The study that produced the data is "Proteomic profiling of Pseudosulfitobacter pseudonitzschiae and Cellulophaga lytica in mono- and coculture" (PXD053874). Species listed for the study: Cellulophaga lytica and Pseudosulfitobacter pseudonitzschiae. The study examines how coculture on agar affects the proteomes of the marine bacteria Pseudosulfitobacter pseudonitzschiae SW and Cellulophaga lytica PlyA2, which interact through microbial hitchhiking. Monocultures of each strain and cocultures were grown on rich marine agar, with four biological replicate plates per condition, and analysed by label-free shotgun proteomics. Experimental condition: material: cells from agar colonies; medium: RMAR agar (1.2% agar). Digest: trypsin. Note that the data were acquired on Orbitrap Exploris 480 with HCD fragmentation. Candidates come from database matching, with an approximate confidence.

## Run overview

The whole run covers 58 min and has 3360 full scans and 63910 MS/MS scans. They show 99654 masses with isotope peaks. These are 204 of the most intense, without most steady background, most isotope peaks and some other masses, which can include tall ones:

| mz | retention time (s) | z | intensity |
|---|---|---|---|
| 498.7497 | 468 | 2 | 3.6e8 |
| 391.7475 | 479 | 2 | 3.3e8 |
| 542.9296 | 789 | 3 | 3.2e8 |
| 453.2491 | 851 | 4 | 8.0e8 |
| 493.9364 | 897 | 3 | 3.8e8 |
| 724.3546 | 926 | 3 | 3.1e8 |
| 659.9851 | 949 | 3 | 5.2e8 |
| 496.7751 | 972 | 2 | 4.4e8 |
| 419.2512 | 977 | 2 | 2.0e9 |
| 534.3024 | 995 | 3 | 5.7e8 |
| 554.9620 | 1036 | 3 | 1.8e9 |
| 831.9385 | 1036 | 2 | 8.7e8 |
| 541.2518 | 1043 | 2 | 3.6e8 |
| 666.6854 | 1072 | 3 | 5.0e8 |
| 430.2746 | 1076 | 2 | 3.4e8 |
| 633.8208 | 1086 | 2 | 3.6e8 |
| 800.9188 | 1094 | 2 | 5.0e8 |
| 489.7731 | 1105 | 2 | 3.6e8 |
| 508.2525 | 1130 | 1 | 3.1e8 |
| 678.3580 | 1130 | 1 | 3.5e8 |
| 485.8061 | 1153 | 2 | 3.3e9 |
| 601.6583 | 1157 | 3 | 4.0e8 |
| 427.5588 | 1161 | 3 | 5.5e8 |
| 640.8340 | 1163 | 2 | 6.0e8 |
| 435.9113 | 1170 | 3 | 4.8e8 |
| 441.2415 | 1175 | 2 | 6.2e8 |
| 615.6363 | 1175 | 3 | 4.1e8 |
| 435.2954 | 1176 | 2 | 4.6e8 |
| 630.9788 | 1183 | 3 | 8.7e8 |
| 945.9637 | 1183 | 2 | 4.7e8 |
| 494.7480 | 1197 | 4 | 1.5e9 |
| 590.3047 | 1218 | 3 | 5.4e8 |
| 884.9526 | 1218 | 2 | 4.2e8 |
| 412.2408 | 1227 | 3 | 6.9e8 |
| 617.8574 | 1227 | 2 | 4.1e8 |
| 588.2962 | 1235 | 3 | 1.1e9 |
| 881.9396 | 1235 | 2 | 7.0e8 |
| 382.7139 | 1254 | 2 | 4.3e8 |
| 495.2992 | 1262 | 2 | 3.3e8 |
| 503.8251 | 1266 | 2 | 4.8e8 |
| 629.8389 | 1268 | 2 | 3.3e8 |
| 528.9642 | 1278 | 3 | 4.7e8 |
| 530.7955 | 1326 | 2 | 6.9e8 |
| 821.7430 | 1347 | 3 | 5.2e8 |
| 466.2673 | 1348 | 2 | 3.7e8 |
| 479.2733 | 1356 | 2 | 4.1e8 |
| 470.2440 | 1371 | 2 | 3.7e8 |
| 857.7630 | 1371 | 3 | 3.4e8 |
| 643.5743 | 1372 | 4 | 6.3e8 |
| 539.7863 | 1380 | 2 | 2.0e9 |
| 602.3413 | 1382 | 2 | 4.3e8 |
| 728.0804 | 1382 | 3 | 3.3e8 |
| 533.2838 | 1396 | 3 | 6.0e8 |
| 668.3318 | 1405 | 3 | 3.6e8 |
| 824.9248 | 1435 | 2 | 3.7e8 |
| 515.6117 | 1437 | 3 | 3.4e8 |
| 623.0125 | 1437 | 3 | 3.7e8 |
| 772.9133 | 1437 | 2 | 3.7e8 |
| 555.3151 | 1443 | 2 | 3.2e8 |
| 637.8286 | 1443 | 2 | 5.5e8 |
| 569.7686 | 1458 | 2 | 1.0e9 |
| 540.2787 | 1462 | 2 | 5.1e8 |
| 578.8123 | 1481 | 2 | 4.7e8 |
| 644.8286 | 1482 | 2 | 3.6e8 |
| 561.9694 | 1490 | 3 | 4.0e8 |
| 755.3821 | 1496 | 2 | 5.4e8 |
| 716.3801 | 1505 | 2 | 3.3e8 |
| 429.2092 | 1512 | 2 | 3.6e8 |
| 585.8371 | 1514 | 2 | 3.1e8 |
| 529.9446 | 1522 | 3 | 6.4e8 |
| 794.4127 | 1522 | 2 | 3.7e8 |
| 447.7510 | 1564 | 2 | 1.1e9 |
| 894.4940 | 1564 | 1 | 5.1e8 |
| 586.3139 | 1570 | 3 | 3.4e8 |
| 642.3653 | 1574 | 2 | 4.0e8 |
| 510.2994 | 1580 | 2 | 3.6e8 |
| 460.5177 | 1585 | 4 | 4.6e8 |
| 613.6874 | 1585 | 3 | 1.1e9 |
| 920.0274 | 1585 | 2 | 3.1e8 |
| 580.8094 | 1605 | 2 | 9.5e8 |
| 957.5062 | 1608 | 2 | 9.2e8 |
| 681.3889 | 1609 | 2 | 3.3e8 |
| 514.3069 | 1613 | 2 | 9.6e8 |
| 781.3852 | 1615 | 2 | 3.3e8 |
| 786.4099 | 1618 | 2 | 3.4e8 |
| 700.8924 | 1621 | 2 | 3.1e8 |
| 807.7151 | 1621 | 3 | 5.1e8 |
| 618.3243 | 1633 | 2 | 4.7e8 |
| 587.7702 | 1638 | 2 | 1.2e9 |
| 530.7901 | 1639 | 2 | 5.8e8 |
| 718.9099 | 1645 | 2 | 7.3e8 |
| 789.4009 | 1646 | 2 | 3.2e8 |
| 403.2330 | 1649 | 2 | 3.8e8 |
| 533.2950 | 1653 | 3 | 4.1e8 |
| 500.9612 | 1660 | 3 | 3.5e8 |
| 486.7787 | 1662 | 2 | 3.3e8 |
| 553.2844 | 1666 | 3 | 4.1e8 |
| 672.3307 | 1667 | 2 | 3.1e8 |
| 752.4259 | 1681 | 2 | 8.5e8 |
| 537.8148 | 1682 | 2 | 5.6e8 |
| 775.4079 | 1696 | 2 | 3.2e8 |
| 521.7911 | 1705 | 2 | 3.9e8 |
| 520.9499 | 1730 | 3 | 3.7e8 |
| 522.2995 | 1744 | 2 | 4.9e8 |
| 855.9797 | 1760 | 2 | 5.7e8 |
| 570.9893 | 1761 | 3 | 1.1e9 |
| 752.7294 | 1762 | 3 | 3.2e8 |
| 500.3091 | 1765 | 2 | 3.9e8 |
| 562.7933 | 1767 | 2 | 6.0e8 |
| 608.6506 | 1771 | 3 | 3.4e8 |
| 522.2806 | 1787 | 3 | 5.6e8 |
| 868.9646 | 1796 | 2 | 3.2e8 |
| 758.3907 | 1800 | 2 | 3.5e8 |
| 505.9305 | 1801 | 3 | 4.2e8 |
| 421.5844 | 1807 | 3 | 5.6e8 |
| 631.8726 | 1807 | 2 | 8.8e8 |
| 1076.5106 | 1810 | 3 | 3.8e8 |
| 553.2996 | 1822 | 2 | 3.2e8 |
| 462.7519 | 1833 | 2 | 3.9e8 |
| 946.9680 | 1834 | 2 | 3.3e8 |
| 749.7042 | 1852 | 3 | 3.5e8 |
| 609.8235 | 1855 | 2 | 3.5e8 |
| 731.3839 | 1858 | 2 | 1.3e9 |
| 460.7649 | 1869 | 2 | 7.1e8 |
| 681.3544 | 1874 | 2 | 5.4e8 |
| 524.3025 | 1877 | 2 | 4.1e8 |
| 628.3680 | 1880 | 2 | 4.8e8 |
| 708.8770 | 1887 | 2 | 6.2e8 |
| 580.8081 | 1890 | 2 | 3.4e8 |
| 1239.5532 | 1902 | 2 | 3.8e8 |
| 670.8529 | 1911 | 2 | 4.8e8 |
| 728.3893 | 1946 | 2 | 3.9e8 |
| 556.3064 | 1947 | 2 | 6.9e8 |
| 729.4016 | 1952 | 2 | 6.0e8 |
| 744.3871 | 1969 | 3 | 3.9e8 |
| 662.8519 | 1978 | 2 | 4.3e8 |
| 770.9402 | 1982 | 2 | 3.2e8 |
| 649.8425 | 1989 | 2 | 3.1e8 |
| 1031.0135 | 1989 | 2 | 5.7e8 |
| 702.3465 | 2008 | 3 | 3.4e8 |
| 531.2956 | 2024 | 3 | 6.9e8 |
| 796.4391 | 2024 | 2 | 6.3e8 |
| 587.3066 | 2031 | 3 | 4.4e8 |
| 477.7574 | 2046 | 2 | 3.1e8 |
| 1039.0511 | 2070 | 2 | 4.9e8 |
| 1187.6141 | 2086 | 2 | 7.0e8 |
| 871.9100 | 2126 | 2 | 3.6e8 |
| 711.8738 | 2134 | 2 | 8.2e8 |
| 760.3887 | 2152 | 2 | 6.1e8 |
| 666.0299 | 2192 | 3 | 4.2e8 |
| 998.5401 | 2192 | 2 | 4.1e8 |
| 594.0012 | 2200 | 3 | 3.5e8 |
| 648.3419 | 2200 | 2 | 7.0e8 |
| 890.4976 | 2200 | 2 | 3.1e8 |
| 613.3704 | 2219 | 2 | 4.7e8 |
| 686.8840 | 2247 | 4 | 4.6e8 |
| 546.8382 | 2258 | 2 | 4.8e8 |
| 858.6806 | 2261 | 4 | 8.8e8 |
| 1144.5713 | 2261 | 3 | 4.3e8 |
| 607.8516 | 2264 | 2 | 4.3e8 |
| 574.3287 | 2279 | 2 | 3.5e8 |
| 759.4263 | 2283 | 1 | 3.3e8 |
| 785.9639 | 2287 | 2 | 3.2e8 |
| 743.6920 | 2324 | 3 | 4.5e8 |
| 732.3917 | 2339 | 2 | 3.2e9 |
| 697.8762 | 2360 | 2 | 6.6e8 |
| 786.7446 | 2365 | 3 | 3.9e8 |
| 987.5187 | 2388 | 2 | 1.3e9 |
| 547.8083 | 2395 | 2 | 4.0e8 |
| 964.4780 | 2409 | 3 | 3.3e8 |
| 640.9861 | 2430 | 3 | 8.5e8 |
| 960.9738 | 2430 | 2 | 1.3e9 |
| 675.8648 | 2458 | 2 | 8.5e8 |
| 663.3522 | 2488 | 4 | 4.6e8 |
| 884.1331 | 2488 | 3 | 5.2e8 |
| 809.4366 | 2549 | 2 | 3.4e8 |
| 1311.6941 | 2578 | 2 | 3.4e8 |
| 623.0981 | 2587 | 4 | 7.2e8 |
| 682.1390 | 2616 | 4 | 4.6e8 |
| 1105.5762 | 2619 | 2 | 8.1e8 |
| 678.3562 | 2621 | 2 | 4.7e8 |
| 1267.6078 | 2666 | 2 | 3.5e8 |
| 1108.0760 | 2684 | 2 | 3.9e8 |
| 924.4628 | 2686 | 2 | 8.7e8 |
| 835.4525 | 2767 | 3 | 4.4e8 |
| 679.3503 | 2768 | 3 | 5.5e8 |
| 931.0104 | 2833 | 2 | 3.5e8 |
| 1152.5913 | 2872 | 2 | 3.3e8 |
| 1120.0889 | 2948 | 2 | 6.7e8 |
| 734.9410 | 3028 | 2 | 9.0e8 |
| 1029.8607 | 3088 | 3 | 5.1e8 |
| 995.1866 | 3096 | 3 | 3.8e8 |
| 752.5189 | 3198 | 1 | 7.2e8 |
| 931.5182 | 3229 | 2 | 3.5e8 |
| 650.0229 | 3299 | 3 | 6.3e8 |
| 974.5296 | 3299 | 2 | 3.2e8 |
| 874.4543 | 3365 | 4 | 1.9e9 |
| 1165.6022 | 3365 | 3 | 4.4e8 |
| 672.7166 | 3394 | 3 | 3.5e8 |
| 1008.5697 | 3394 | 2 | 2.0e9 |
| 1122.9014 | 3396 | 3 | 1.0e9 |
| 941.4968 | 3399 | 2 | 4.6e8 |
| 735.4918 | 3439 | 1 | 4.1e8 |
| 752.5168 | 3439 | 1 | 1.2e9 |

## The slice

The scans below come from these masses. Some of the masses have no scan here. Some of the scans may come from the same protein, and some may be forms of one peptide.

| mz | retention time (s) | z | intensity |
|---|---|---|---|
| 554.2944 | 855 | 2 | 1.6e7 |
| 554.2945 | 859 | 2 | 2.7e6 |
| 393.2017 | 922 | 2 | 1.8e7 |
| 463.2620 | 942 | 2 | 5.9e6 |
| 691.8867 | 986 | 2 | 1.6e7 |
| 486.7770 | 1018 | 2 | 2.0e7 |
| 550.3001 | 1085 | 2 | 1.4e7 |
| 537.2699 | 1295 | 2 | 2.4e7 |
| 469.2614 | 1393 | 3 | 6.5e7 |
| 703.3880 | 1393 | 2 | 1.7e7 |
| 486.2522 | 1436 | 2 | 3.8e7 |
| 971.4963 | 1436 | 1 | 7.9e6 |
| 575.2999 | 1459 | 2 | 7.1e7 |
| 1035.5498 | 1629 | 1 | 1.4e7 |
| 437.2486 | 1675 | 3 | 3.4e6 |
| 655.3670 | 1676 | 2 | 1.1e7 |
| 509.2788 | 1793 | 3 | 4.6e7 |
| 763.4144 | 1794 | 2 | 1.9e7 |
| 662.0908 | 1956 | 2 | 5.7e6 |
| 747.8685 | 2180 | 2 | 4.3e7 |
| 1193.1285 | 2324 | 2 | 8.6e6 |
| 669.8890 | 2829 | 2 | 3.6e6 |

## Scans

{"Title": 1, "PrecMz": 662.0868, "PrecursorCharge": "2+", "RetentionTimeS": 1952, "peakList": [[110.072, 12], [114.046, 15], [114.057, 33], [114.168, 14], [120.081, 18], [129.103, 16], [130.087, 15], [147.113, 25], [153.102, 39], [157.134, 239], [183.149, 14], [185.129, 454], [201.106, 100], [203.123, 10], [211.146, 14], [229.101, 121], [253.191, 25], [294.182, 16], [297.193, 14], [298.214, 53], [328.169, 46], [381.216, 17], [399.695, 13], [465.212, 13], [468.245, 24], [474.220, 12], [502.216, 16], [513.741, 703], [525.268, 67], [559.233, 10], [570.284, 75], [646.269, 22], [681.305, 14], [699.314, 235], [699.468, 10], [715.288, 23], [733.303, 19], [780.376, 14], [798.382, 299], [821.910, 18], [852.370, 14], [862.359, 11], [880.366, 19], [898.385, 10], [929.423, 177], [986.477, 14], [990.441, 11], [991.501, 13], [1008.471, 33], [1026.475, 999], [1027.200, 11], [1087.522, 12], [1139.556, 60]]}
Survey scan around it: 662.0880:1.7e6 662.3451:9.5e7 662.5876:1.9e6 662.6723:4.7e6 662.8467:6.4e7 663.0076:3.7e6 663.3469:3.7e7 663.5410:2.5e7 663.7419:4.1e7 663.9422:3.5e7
Best candidate: none found

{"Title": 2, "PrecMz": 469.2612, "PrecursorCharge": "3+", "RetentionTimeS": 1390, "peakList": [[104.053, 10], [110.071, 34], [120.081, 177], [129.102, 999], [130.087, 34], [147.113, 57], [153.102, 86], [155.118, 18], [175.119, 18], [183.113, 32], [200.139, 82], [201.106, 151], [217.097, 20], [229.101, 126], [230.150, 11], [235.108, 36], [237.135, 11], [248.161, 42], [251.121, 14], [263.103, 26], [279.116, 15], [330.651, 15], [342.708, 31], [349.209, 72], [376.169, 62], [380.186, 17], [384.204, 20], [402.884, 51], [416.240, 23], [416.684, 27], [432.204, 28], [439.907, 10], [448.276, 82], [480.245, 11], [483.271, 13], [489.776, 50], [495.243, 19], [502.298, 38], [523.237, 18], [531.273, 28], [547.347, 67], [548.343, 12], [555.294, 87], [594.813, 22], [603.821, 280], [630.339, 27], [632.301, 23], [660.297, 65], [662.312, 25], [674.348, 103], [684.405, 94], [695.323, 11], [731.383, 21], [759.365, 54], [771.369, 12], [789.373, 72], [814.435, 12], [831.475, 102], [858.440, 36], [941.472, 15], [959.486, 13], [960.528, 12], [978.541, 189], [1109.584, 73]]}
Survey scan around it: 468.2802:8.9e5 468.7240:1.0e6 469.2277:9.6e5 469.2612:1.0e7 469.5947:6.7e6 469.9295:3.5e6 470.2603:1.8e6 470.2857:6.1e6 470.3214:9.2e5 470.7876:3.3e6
Best candidate: AKPMFFHVVTTK
Probability correct: 99%
Also possible: nothing close
Source protein: Signal peptidase I (Celly_0251, F0RH48)
Peak identities: 129.10: y1-H2O | 603.82: y10++ | 978.54: y8 | 120.08: immonium F | 201.11: internal-PM-CO | 229.10: internal-PM | 831.48: y7 | 684.41: y6 | 555.29: y9++ | 200.14: b2 | 448.28: y4 | 1109.58: y9 | 349.21: y3 | 547.35: y5 | 660.30: internal-PMFFH | 376.17: internal-PMF | 147.11: y1 | 759.37: internal-PMFFHV | 402.88: y10+++ | 489.78: y8++ | 248.16: y2 | 130.09: y1-NH3 | 110.07: immonium H | 183.11: b2-NH3 | 342.71: y6++ | 531.27: internal-FFHV | 432.20: internal-FFH | 630.34: b11++ | 416.24: y7++ | 594.81: y10-H2O++ | 384.20: internal-FHV | 523.24: internal-PMFF | 941.47: b8-NH3 | 279.12: internal-MF | 251.12: internal-MF-CO | 483.27: internal-FHVV | 960.53: y8-H2O | 230.15: y2-H2O | 237.14: internal-HV | 104.05: immonium M

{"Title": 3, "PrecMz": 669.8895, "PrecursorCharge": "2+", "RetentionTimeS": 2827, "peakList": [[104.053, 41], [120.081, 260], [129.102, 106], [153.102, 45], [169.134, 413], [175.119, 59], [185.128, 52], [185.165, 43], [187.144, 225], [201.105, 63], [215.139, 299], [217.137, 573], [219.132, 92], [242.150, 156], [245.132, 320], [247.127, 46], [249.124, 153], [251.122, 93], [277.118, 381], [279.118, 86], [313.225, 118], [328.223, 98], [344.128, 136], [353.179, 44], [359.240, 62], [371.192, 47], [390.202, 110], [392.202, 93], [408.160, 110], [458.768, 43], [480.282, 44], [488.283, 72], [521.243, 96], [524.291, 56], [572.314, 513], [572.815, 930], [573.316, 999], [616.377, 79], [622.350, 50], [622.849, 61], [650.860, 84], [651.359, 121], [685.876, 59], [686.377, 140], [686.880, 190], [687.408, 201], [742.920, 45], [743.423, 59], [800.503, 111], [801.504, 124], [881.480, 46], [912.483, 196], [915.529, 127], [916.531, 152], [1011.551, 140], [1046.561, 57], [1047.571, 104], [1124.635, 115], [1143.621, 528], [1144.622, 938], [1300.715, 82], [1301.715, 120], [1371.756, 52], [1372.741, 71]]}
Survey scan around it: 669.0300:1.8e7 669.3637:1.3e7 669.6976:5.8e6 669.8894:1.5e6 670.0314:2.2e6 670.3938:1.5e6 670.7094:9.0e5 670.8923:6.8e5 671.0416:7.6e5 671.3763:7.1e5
Best candidate: TLLVGDFLFVSK
Probability correct: 90%
Also possible: nothing close
Source protein: Signal peptidase I (Celly_0251, F0RH48)
Peak identities: 215.14: b2 | 120.08: immonium F | 187.14: a2 | 912.48: y8 | 1011.55: y9 | 1124.64: y10 | 129.10: y1-H2O | 328.22: b3 | 480.28: y4
Further peaks fit a co-eluting peptide: IMFEIAGVPMDIAKEALR (3+), giving 175.12: y1 | 245.13: b2 | 359.24: y3 | 392.20: b3 | 488.28: y4 | 521.24: b4 | 616.38: y5 | 800.50: y7 | 915.53: y8 | 1046.56: y9 | 1143.62: y10

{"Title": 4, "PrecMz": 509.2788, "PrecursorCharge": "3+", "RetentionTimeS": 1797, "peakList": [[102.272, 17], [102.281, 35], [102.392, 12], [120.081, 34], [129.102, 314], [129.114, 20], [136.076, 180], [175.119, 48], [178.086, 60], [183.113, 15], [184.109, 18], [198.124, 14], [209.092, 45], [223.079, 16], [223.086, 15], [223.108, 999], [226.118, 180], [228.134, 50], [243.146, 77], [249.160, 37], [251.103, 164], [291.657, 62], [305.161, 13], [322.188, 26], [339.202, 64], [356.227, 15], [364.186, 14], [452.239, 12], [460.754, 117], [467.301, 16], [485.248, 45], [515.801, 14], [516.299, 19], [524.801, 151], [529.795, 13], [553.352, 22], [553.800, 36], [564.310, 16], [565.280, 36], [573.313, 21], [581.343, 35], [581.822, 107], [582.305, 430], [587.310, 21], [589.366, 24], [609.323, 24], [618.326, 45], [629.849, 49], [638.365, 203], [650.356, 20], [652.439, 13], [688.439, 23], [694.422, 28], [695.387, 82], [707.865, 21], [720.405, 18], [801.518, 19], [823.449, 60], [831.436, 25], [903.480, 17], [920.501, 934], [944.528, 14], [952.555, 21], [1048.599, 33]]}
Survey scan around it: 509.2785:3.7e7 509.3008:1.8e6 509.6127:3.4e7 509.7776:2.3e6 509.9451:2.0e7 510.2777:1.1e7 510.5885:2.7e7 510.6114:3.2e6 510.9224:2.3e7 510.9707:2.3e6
Best candidate: SYLNKPQLPYFR
Probability correct: 99%
Also possible: nothing close
Source protein: Signal peptidase I (Celly_0251, F0RH48)
Peak identities: 223.11: a2 | 920.50: y7 | 582.31: y4 | 638.37: y10++ | 226.12: internal-PQ | 136.08: immonium Y | 251.10: b2 | 524.80: y8++ | 460.75: y7++ | 581.82: y9++ | 695.39: y5 | 243.15: internal-NK | 339.20: internal-PQL | 291.66: y4++ | 823.45: y6 | 228.13: internal-LN | 629.85: y10-NH3++ | 175.12: y1 | 485.25: y3 | 565.28: y4-NH3 | 120.08: immonium F | 1048.60: y8 | 322.19: y2 | 831.44: b7 | 573.31: y9-NH3++ | 129.11: immonium R | 903.48: y7-NH3 | 467.30: internal-KPQL | 356.23: internal-LNK | 198.12: internal-PQ-CO | 364.19: b3 | 944.53: b8 | 305.16: y2-NH3 | 452.24: y7-NH3++

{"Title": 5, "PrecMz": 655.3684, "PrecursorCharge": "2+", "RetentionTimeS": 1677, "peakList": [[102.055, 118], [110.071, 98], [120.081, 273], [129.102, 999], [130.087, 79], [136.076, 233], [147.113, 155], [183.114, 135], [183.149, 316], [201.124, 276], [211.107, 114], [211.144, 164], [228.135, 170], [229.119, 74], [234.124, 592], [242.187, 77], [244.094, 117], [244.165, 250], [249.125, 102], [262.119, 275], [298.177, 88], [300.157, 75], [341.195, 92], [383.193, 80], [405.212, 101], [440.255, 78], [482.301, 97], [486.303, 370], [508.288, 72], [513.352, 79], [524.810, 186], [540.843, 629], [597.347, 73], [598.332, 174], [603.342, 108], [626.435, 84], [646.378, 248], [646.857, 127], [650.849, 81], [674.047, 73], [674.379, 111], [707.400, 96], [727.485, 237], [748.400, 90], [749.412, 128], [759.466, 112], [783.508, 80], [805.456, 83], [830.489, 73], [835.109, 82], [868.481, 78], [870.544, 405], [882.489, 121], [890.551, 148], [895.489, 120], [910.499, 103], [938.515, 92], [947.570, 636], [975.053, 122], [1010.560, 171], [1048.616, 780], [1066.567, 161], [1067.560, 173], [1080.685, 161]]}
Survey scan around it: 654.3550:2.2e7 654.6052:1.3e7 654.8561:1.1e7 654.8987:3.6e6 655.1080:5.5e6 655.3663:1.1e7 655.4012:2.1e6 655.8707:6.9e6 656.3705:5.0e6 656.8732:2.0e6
Best candidate: NFTGYTIRIPK
Probability correct: 99%
Also possible: nothing close
Source protein: Signal peptidase I (Celly_0251, F0RH48)
Peak identities: 129.10: y1-H2O | 1048.62: y9 | 947.57: y8 | 234.12: a2 | 262.12: b2 | 120.08: immonium F | 244.17: y2 | 727.49: y6 | 136.08: immonium Y | 524.81: y9++ | 1066.57: b9 | 147.11: y1 | 890.55: y7 | 646.86: precursor-NH3++ | 626.44: y5 | 130.09: y1-NH3 | 513.35: y4

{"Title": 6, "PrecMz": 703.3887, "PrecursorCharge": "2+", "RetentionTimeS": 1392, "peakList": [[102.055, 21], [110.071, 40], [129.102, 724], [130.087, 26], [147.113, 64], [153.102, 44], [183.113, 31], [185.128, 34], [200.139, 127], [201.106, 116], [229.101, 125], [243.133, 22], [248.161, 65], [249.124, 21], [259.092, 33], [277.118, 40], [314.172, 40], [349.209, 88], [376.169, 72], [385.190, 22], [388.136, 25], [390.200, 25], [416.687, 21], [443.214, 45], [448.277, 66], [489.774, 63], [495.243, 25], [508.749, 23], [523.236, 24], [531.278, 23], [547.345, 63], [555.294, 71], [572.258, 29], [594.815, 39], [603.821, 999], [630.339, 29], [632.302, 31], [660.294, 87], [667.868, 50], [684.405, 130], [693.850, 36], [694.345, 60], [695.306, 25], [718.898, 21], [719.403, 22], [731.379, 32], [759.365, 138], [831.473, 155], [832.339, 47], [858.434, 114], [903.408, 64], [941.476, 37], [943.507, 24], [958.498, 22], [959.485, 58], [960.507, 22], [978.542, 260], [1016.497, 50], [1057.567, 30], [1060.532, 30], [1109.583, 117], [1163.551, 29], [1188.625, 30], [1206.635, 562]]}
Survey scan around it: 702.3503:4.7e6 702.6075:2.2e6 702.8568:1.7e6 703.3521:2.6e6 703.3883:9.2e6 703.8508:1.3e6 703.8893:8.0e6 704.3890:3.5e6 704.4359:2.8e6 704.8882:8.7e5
The same neutral mass as scan 2, at another charge and at about the same time. Shared peaks include that scan's y5, y6, y7, y8, y8++, y9, y9++ and y10++.
Best candidate: AKPMFFHVVTTK
Probability correct: 99%
Also possible: nothing close
Source protein: Signal peptidase I (Celly_0251, F0RH48)
Peak identities: 603.82: y10++ | 129.10: y1-H2O | 1206.64: y10 | 978.54: y8 | 831.47: y7 | 759.37: internal-PMFFHV | 684.41: y6 | 200.14: b2 | 229.10: internal-PM | 1109.58: y9 | 201.11: internal-PM-CO | 349.21: y3 | 660.29: internal-PMFFH | 376.17: internal-PMF | 555.29: y9++ | 448.28: y4 | 248.16: y2 | 147.11: y1 | 547.35: y5 | 489.77: y8++ | 667.87: y11++ | 110.07: immonium H | 594.82: y10-H2O++ | 941.48: b8-NH3 | 183.11: b2-NH3 | 1057.57: b9 | 1188.63: y10-H2O | 630.34: b11++ | 130.09: y1-NH3 | 523.24: internal-PMFF | 958.50: b8

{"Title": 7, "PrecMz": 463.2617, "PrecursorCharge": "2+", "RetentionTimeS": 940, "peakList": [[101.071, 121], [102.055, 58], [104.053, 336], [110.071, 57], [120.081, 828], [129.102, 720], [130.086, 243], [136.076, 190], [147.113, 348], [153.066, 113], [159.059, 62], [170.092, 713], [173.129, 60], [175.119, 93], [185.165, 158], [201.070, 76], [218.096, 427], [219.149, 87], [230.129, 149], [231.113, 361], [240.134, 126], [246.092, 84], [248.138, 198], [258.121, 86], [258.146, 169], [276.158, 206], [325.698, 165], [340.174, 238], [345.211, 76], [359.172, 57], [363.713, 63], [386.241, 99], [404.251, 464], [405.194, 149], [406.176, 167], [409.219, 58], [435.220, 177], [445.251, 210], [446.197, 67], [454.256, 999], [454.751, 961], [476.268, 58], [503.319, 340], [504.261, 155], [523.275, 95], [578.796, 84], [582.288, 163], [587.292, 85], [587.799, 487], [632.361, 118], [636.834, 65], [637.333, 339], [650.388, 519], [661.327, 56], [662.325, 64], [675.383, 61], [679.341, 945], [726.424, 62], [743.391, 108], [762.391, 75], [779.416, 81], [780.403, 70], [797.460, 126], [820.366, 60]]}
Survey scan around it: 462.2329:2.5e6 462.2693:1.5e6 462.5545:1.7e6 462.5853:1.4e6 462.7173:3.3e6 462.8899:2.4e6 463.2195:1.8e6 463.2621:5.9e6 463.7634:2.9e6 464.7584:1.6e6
Best candidate: QFFVKEK
Probability correct: 99%
Also possible: nothing close
Source protein: Signal peptidase I (Celly_0251, F0RH48)
Peak identities: 454.26: precursor-H2O++ | 454.75: precursor-NH3++ | 120.08: immonium F | 129.10: y1-H2O | 650.39: y5 | 404.25: y3 | 147.11: y1 | 503.32: y4 | 130.09: y1-NH3 | 276.16: y2 | 248.14: a2 | 258.15: y2-H2O | 406.18: b3-NH3 | 325.70: y5++ | 504.26: b4-H2O | 405.19: b3-H2O | 797.46: y6 | 101.07: a1 | 632.36: b5-H2O | 386.24: y3-H2O | 258.12: b2-H2O | 779.42: b6 | 762.39: b6-NH3 | 102.06: immonium E

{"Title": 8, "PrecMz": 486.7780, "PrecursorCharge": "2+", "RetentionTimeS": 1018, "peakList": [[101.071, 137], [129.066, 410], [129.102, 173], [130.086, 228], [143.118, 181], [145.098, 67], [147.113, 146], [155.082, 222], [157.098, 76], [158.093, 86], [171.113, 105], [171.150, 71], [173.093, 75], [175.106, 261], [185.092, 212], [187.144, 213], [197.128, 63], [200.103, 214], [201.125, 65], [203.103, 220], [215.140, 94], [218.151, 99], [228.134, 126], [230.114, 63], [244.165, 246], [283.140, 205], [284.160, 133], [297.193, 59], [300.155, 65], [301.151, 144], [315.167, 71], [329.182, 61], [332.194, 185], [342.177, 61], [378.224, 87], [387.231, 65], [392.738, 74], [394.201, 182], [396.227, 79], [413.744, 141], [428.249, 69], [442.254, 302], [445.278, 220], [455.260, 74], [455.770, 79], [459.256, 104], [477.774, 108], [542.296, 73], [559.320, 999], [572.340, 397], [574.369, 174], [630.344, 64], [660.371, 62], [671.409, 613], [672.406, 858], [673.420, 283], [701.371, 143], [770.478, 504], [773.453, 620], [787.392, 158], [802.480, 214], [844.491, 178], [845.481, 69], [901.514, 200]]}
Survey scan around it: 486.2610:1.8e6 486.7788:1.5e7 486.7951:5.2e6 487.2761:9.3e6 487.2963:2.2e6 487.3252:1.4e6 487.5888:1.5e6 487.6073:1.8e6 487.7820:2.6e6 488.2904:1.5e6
Best candidate: AGATINLNAK
Probability correct: 99%
Also possible: nothing close
Source protein: Signal peptidase I (Celly_0251, F0RH48)
Peak identities: 559.32: y5 | 672.41: y6 | 773.45: y7 | 129.07: b2 | 442.25: y9-H2O++ | 130.09: y1-NH3 | 155.08: internal-AT-H2O | 445.28: y4 | 200.10: b3 | 187.14: internal-TI-CO | 283.14: b4-H2O | 901.51: y9 | 332.19: y3 | 844.49: y8 | 129.10: y1-H2O | 147.11: y1 | 301.15: b4 | 413.74: y8-H2O++ | 101.07: a2 | 228.13: internal-IN | 477.77: precursor-H2O++ | 218.15: y2 | 215.14: internal-TI | 378.22: y7-H2O++ | 396.23: b5-H2O | 173.09: internal-AT | 455.26: internal-INLN | 542.30: y5-NH3 | 315.17: y3-NH3 | 428.25: y4-NH3 | 145.10: internal-AT-CO | 201.13: y2-NH3 | 387.23: y7++ | 230.11: internal-GAT | 197.13: internal-TI-H2O | 342.18: internal-NLN | 329.18: internal-TIN

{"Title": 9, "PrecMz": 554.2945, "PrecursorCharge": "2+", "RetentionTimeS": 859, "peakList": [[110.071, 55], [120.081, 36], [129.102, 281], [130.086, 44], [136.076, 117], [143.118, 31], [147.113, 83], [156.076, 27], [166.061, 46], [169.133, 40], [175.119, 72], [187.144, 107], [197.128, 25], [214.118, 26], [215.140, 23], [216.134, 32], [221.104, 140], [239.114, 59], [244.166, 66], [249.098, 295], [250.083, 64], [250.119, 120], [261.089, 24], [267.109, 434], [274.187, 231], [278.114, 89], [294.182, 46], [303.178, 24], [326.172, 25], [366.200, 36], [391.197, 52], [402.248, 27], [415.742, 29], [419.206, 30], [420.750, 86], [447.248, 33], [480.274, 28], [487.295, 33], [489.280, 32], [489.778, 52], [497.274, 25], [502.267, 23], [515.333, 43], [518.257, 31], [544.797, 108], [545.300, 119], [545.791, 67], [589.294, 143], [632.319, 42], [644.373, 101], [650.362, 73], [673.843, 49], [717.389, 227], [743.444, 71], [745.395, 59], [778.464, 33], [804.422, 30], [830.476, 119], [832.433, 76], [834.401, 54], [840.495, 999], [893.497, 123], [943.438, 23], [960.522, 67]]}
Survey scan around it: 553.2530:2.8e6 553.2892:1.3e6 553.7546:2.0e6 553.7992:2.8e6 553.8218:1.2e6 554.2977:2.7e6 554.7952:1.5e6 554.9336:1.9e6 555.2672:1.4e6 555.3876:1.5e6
Best candidate: NYLKAEDVR
Probability correct: 99%
Also possible: nothing close
Source protein: Signal peptidase I (Celly_0251, F0RH48)
Peak identities: 274.19: y2 | 717.39: y6 | 589.29: y5 | 250.12: a2 | 830.48: y7 | 136.08: immonium Y | 278.11: b2 | 175.12: y1 | 834.40: b7 | 391.20: b3 | 518.26: y4 | 415.74: y7++ | 497.27: y8++ | 261.09: b2-NH3 | 502.27: b4-NH3
Further peaks fit a co-eluting peptide: EHPVEIVGAR (2+), giving 267.11: b2 | 303.18: y3 | 402.25: y4 | 515.33: y5 | 644.37: y6 | 743.44: y7 | 804.42: b7 | 840.50: y8

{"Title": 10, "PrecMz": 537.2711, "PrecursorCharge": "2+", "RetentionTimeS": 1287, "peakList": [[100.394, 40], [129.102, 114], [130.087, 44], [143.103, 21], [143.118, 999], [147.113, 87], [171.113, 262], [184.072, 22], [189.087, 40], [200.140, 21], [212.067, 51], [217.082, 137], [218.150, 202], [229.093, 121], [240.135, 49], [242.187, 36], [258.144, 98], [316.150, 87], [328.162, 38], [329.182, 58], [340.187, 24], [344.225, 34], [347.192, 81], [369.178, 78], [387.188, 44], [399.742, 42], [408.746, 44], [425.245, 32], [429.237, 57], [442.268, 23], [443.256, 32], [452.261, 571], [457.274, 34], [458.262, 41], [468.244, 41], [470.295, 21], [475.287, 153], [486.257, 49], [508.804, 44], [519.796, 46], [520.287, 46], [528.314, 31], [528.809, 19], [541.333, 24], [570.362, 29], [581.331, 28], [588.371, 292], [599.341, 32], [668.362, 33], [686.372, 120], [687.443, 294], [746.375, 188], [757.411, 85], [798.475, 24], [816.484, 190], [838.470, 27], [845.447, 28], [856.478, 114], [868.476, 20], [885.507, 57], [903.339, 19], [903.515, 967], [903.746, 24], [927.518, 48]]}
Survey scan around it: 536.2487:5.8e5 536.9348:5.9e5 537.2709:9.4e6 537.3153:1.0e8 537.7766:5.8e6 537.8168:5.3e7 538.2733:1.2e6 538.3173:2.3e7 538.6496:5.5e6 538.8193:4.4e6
Best candidate: NNVPELMEK
Probability correct: 90%
Also possible: nothing close
Source protein: Signal peptidase I (Celly_0251, F0RH48)
Peak identities: 746.38: y6 | 229.09: b2 | 129.10: y1-H2O | 258.14: y2-H2O | 147.11: y1 | 212.07: b2-NH3 | 520.29: y4 | 130.09: y1-NH3 | 328.16: b3 | 845.45: y7
Further peaks fit a co-eluting peptide: GISEVLKEAK (2+), giving 171.11: b2 | 218.15: y2 | 347.19: y3 | 387.19: b4 | 475.29: y4 | 486.26: b5 | 588.37: y5 | 599.34: b6 | 687.44: y6 | 816.48: y7 | 856.48: b8 | 903.52: y8 | 927.52: b9

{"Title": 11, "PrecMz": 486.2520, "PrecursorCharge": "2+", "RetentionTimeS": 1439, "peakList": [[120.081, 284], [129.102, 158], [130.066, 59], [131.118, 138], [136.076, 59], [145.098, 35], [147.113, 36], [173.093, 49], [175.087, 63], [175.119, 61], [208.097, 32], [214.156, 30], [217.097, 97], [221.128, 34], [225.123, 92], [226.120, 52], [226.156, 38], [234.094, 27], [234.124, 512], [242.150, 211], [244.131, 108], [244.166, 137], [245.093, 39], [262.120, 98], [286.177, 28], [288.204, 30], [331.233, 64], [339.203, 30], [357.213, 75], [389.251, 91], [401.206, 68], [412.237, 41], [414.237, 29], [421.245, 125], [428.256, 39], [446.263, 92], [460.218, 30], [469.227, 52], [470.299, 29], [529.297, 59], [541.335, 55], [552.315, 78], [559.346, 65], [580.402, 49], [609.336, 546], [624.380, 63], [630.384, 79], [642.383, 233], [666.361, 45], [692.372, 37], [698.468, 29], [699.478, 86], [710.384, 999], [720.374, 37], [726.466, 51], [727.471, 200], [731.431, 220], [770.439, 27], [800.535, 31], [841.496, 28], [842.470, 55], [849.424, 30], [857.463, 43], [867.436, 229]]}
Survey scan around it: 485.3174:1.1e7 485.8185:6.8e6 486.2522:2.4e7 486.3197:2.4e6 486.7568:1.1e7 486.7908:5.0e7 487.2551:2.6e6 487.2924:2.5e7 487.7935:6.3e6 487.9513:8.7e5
Compared with scan 5, the neutral mass is about 338.23 Da lighter. Recurring here: that scan's b2. Moved by the same mass: that scan's y4 to 175.12 (y1 here), y5 to 288.20 (y2 here), y6 to 389.25 (y3 here), y7 to 552.32 (y4 here), y8 to 609.34 (y5 here).
Best candidate: NFTGYTIR
Probability correct: 99%
Also possible: nothing close
Source protein: Signal peptidase I (Celly_0251, F0RH48)
Peak identities: 710.38: y6 | 609.34: y5 | 234.12: a2 | 120.08: immonium F | 262.12: b2 | 389.25: y3 | 552.32: y4 | 175.12: y1 | 136.08: immonium Y | 245.09: b2-NH3 | 692.37: y6-H2O | 288.20: y2
Further peaks fit a co-eluting peptide: IQTAIDKLA (2+), giving 242.15: b2 | 331.23: y3 | 414.24: b4 | 446.26: y4 | 559.35: y5 | 630.38: y6 | 731.43: y7 | 770.44: b7

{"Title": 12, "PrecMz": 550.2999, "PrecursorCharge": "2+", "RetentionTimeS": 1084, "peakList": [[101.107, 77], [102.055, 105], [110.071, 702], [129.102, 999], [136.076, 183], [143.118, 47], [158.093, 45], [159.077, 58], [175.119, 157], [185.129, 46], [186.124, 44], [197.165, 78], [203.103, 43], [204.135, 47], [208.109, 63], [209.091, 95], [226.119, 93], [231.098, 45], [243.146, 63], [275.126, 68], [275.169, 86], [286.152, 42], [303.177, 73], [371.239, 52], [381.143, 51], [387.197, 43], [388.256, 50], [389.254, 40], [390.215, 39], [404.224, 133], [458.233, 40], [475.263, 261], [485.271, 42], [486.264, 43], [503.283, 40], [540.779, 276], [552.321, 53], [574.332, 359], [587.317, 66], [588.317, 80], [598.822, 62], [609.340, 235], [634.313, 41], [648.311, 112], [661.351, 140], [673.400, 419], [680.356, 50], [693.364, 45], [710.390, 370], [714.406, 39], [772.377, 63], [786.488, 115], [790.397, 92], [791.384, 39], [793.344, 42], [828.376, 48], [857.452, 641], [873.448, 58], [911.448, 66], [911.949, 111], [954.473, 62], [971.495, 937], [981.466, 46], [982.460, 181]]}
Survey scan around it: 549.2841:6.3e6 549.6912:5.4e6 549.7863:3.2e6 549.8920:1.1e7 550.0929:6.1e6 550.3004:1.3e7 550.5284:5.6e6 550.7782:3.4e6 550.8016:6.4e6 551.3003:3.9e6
Against scan 11, this peptide measures about 128.10 Da heavier. Shared peaks include scan 11's y1, y3, y4, y5 and y6. Moved by the same mass: that scan's b2 to 390.22 (b3 here).
Best candidate: KNFTGYTIR
Probability correct: 99%
Also possible: nothing close
Source protein: Signal peptidase I (Celly_0251, F0RH48)
Peak identities: 971.50: y8 | 857.45: y7 | 710.39: y6 | 609.34: y5 | 136.08: immonium Y | 175.12: y1 | 226.12: b2-NH3 | 101.11: a1 | 243.15: b2 | 954.47: y8-NH3 | 552.32: y4 | 371.24: y3-H2O | 158.09: y1-NH3 | 693.36: y6-NH3 | 389.25: y3 | 390.22: b3

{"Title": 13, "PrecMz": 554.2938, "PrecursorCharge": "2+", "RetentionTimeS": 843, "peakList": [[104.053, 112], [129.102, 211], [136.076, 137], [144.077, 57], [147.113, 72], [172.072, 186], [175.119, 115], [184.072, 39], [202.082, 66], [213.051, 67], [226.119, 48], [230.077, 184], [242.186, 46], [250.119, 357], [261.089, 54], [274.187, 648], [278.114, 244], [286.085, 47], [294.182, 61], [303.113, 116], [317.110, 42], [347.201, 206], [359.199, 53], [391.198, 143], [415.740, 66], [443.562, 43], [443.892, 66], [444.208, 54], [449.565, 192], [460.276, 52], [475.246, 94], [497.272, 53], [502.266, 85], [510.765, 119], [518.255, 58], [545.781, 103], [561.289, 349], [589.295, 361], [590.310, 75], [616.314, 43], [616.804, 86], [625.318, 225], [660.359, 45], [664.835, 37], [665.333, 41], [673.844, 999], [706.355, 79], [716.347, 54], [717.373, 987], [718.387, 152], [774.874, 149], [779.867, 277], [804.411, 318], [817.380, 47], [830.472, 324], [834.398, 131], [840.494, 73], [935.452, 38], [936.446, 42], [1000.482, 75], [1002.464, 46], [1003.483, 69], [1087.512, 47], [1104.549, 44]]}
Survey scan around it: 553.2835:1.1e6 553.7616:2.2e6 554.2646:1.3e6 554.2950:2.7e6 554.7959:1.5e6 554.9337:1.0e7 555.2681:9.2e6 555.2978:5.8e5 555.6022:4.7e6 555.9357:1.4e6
The same precursor as scan 9 and at about the same time. Shared peaks include that scan's b7, y1, y2, y4, y5, y7, y7++ and y8++.
Best candidate: NYLKAEDVR
Probability correct: 99%
Also possible: nothing close
Source protein: Signal peptidase I (Celly_0251, F0RH48)
Peak identities: 274.19: y2 | 589.30: y5 | 250.12: a2 | 830.47: y7 | 278.11: b2 | 391.20: b3 | 136.08: immonium Y | 834.40: b7 | 175.12: y1 | 545.78: precursor-NH3++ | 502.27: b4-NH3 | 415.74: y7++ | 518.26: y4 | 261.09: b2-NH3 | 444.21: internal-KAED | 497.27: y8++ | 359.20: y6++ | 817.38: b7-NH3
Further peaks fit a co-eluting peptide: NGMSGAEIAEK (2+), giving 147.11: y1 | 172.07: b2 | 303.11: b3 | 460.28: y4 | 660.36: y6 | 717.37: y7 | 804.41: y8 | 935.45: y9

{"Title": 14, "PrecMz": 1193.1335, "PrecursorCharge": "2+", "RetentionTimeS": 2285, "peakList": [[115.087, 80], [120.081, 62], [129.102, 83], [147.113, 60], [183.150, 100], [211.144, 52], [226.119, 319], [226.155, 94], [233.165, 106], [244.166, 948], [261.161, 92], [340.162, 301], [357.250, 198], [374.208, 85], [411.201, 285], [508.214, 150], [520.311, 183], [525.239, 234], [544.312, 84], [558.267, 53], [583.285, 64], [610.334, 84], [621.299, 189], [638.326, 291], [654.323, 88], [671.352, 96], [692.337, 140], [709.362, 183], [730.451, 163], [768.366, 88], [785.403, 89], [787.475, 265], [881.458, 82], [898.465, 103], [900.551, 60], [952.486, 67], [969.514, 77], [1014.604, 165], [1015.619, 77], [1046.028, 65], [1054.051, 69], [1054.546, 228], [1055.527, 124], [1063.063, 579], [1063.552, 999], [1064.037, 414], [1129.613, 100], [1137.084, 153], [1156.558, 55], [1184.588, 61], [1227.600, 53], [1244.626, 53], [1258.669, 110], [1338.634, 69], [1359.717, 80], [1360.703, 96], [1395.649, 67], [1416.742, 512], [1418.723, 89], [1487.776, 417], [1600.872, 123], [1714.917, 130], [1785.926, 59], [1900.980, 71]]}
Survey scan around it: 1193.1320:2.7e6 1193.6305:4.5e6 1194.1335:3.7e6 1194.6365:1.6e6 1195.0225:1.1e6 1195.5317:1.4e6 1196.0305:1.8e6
Best candidate: IFPQNANLAGTEDNLGPIYIPK
Probability correct: 99%
Also possible: nothing close
Source protein: Signal peptidase I (Celly_0251, F0RH48)
Peak identities: 244.17: y2 | 1063.06: y20++ | 1416.74: y13 | 1487.78: y14 | 226.12: internal-PQ | 340.16: internal-PQN | 638.33: internal-PQNANL | 411.20: internal-PQNA | 787.48: y7 | 525.24: internal-PQNAN | 1054.55: y20-NH3++ | 357.25: y3 | 520.31: y4 | 1014.60: y9 | 730.45: y6 | 1714.92: y16 | 1600.87: y15 | 1258.67: y11 | 233.17: a2 | 898.47: b8 | 183.15: internal-PI-CO | 1129.61: y10 | 671.35: b6 | 226.16: y2-H2O | 261.16: b2 | 785.40: b7 | 768.37: b7-NH3 | 654.32: b6-NH3 | 374.21: internal-PIY | 129.10: y1-H2O | 881.46: b8-NH3 | 1359.72: y12 | 969.51: b9 | 1054.05: y20-H2O++ | 952.49: b9-NH3 | 583.29: b5-NH3 | 120.08: immonium F | 900.55: y8 | 147.11: y1 | 1785.93: y17 | 211.14: internal-PI

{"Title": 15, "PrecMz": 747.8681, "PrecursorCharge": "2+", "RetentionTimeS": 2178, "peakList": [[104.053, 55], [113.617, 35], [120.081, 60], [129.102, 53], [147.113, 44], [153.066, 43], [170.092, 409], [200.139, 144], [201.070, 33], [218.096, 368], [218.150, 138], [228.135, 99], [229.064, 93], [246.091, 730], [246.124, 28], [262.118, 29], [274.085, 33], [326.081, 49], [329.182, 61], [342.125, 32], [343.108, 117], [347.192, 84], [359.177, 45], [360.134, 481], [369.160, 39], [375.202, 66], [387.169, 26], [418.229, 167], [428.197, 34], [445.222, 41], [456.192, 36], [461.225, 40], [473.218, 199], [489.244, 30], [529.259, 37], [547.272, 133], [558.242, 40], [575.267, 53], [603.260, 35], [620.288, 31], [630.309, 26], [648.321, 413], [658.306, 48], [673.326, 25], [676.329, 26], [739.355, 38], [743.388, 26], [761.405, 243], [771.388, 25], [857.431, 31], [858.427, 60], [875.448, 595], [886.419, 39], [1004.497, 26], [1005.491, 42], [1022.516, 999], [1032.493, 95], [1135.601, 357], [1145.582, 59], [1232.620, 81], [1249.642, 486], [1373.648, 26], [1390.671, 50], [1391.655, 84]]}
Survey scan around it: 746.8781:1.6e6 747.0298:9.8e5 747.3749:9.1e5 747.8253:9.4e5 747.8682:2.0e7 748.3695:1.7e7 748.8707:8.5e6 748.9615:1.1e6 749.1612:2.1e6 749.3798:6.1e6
Best candidate: NMNLFNLTEAEAK
Probability correct: 99%
Also possible: nothing close
Source protein: Signal peptidase I (Celly_0251, F0RH48)
Peak identities: 1022.52: y9 | 246.09: b2 | 875.45: y8 | 1249.64: y11 | 360.13: b3 | 648.32: y6 | 218.10: a2 | 1135.60: y10 | 761.41: y7 | 473.22: b4 | 418.23: y4 | 200.14: y2-H2O | 218.15: y2 | 547.27: y5 | 343.11: b3-NH3 | 228.14: internal-NL | 229.06: b2-NH3 | 347.19: y3 | 1232.62: y11-NH3 | 375.20: internal-NLF | 329.18: y3-H2O | 858.43: y8-NH3 | 120.08: immonium F | 104.05: immonium M | 129.10: y1-H2O | 359.18: internal-MNL | 147.11: y1 | 1005.49: y9-NH3 | 445.22: a4 | 739.36: precursor-NH3++ | 529.26: y5-H2O | 456.19: b4-NH3 | 603.26: b5-NH3 | 342.13: b3-H2O | 620.29: b5 | 857.43: y8-H2O | 489.24: internal-NLFN | 262.12: internal-FN | 743.39: y7-H2O | 630.31: y6-H2O | 1004.50: y9-H2O

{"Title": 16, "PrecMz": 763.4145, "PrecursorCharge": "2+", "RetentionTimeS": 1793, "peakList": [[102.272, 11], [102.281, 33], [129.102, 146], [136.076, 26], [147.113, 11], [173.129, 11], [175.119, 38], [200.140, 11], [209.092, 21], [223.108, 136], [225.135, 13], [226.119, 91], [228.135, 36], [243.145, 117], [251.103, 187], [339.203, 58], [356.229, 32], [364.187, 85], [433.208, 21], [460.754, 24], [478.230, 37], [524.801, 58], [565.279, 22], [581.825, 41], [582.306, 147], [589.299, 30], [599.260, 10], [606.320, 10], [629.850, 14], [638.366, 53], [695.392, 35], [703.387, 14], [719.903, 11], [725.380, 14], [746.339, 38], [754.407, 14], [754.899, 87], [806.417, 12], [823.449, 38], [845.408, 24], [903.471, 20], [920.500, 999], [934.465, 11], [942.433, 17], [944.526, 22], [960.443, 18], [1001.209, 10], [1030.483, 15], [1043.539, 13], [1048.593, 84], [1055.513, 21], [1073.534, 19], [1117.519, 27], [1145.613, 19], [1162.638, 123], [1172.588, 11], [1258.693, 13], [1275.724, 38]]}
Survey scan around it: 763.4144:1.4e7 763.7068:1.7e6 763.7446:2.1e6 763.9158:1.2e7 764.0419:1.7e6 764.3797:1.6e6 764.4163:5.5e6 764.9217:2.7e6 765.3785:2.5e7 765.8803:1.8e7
Same neutral mass as scan 4, at another charge and at about the same time. The peaks in common include scan 4's y5, y6, y7, y7++, y8, y8++, y9++ and y10++.
Best candidate: SYLNKPQLPYFR
Probability correct: 99%
Also possible: nothing close
Source protein: Signal peptidase I (Celly_0251, F0RH48)
Peak identities: 920.50: y7 | 251.10: b2 | 582.31: y4 | 223.11: a2 | 1162.64: y9 | 243.15: internal-NK | 226.12: internal-PQ | 754.90: precursor-NH3++ | 364.19: b3 | 1048.59: y8 | 339.20: internal-PQL | 524.80: y8++ | 638.37: y10++ | 581.83: y9++ | 1275.72: y10 | 823.45: y6 | 175.12: y1 | 478.23: b4 | 228.14: internal-LN | 695.39: y5 | 356.23: internal-LNK | 589.30: b5-NH3 | 136.08: immonium Y | 460.75: y7++ | 565.28: y4-NH3 | 944.53: b8 | 903.47: y7-NH3 | 1145.61: y9-NH3 | 629.85: y10-NH3++ | 754.41: precursor-H2O++ | 1258.69: y10-NH3 | 806.42: y6-NH3 | 719.90: y11++ | 200.14: internal-LN-CO | 606.32: b5

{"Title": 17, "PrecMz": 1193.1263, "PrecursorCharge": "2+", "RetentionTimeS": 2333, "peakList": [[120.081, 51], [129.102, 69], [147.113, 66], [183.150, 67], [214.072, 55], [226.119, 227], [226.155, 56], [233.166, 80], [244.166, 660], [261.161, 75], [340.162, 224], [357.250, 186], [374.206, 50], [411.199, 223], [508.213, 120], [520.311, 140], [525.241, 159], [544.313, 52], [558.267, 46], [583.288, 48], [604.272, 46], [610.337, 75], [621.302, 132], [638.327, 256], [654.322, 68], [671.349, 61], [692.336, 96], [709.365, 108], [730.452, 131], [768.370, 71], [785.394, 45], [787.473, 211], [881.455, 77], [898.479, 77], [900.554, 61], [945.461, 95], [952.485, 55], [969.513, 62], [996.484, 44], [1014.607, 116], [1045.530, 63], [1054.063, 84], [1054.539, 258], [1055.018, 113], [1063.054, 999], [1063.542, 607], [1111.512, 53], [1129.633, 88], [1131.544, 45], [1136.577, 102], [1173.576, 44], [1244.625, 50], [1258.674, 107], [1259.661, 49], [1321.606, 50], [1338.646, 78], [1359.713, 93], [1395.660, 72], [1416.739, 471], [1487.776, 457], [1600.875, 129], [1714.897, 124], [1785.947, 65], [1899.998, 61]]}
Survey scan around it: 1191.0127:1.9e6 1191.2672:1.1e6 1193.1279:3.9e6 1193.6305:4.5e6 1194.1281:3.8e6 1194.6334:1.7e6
Same precursor as scan 14. Shared peaks include that scan's y11, y12, y13, y14, y15, y16, y17 and y20++.
Best candidate: IFPQNANLAGTEDNLGPIYIPK
Probability correct: 99%
Also possible: nothing close
Source protein: Signal peptidase I (Celly_0251, F0RH48)
Peak identities: 1063.05: y20++ | 244.17: y2 | 1416.74: y13 | 1487.78: y14 | 1054.54: y20-NH3++ | 638.33: internal-PQNANL | 226.12: internal-PQ | 340.16: internal-PQN | 411.20: internal-PQNA | 787.47: y7 | 357.25: y3 | 525.24: internal-PQNAN | 520.31: y4 | 730.45: y6 | 1600.88: y15 | 1714.90: y16 | 1014.61: y9 | 1258.67: y11 | 1136.58: y21++ | 1359.71: y12 | 1129.63: y10 | 1054.06: y20-H2O++ | 233.17: a2 | 881.46: b8-NH3 | 898.48: b8 | 261.16: b2 | 768.37: b7-NH3 | 129.10: y1-H2O | 654.32: b6-NH3 | 147.11: y1 | 1785.95: y17 | 969.51: b9 | 900.55: y8 | 1900.00: y18 | 671.35: b6 | 226.16: y2-H2O | 952.49: b9-NH3 | 120.08: immonium F | 374.21: internal-PIY | 583.29: b5-NH3 | 785.39: b7

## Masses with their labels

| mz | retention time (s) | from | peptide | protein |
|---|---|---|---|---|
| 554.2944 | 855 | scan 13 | NYLKAEDVR | Signal peptidase I (F0RH48) |
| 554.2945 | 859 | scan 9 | NYLKAEDVR | Signal peptidase I (F0RH48) |
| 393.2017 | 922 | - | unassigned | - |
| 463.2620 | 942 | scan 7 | QFFVKEK | Signal peptidase I (F0RH48) |
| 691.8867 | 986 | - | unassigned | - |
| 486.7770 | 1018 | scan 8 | AGATINLNAK | Signal peptidase I (F0RH48) |
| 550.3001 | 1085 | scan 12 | KNFTGYTIR | Signal peptidase I (F0RH48) |
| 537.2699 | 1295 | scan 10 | NNVPELMEK | Signal peptidase I (F0RH48) |
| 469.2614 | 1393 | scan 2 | AKPMFFHVVTTK | Signal peptidase I (F0RH48) |
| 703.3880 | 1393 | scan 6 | AKPMFFHVVTTK | Signal peptidase I (F0RH48) |
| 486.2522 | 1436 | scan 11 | NFTGYTIR | Signal peptidase I (F0RH48) |
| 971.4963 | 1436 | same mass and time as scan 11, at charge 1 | NFTGYTIR | Signal peptidase I (F0RH48) |
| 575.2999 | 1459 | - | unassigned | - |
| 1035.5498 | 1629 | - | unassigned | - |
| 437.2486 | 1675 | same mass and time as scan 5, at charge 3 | NFTGYTIRIPK | Signal peptidase I (F0RH48) |
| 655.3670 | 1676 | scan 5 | NFTGYTIRIPK | Signal peptidase I (F0RH48) |
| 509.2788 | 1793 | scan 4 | SYLNKPQLPYFR | Signal peptidase I (F0RH48) |
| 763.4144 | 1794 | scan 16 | SYLNKPQLPYFR | Signal peptidase I (F0RH48) |
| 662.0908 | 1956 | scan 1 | unassigned | - |
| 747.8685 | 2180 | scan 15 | NMNLFNLTEAEAK | Signal peptidase I (F0RH48) |
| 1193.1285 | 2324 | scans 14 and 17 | IFPQNANLAGTEDNLGPIYIPK | Signal peptidase I (F0RH48) |
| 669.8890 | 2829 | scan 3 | TLLVGDFLFVSK | Signal peptidase I (F0RH48) |

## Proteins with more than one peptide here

- Scans 2, 3, 4, 5, 6, 7, 8, 9, 10, 11, 12, 13, 14, 15, 16 and 17: 12 peptides of Signal peptidase I (Celly_0251, F0RH48). These scans cover residues 157-168, 196-207, 231-237, 281-292, 306-317, 323-331, 358-379 and 402-433 of its 564 residues.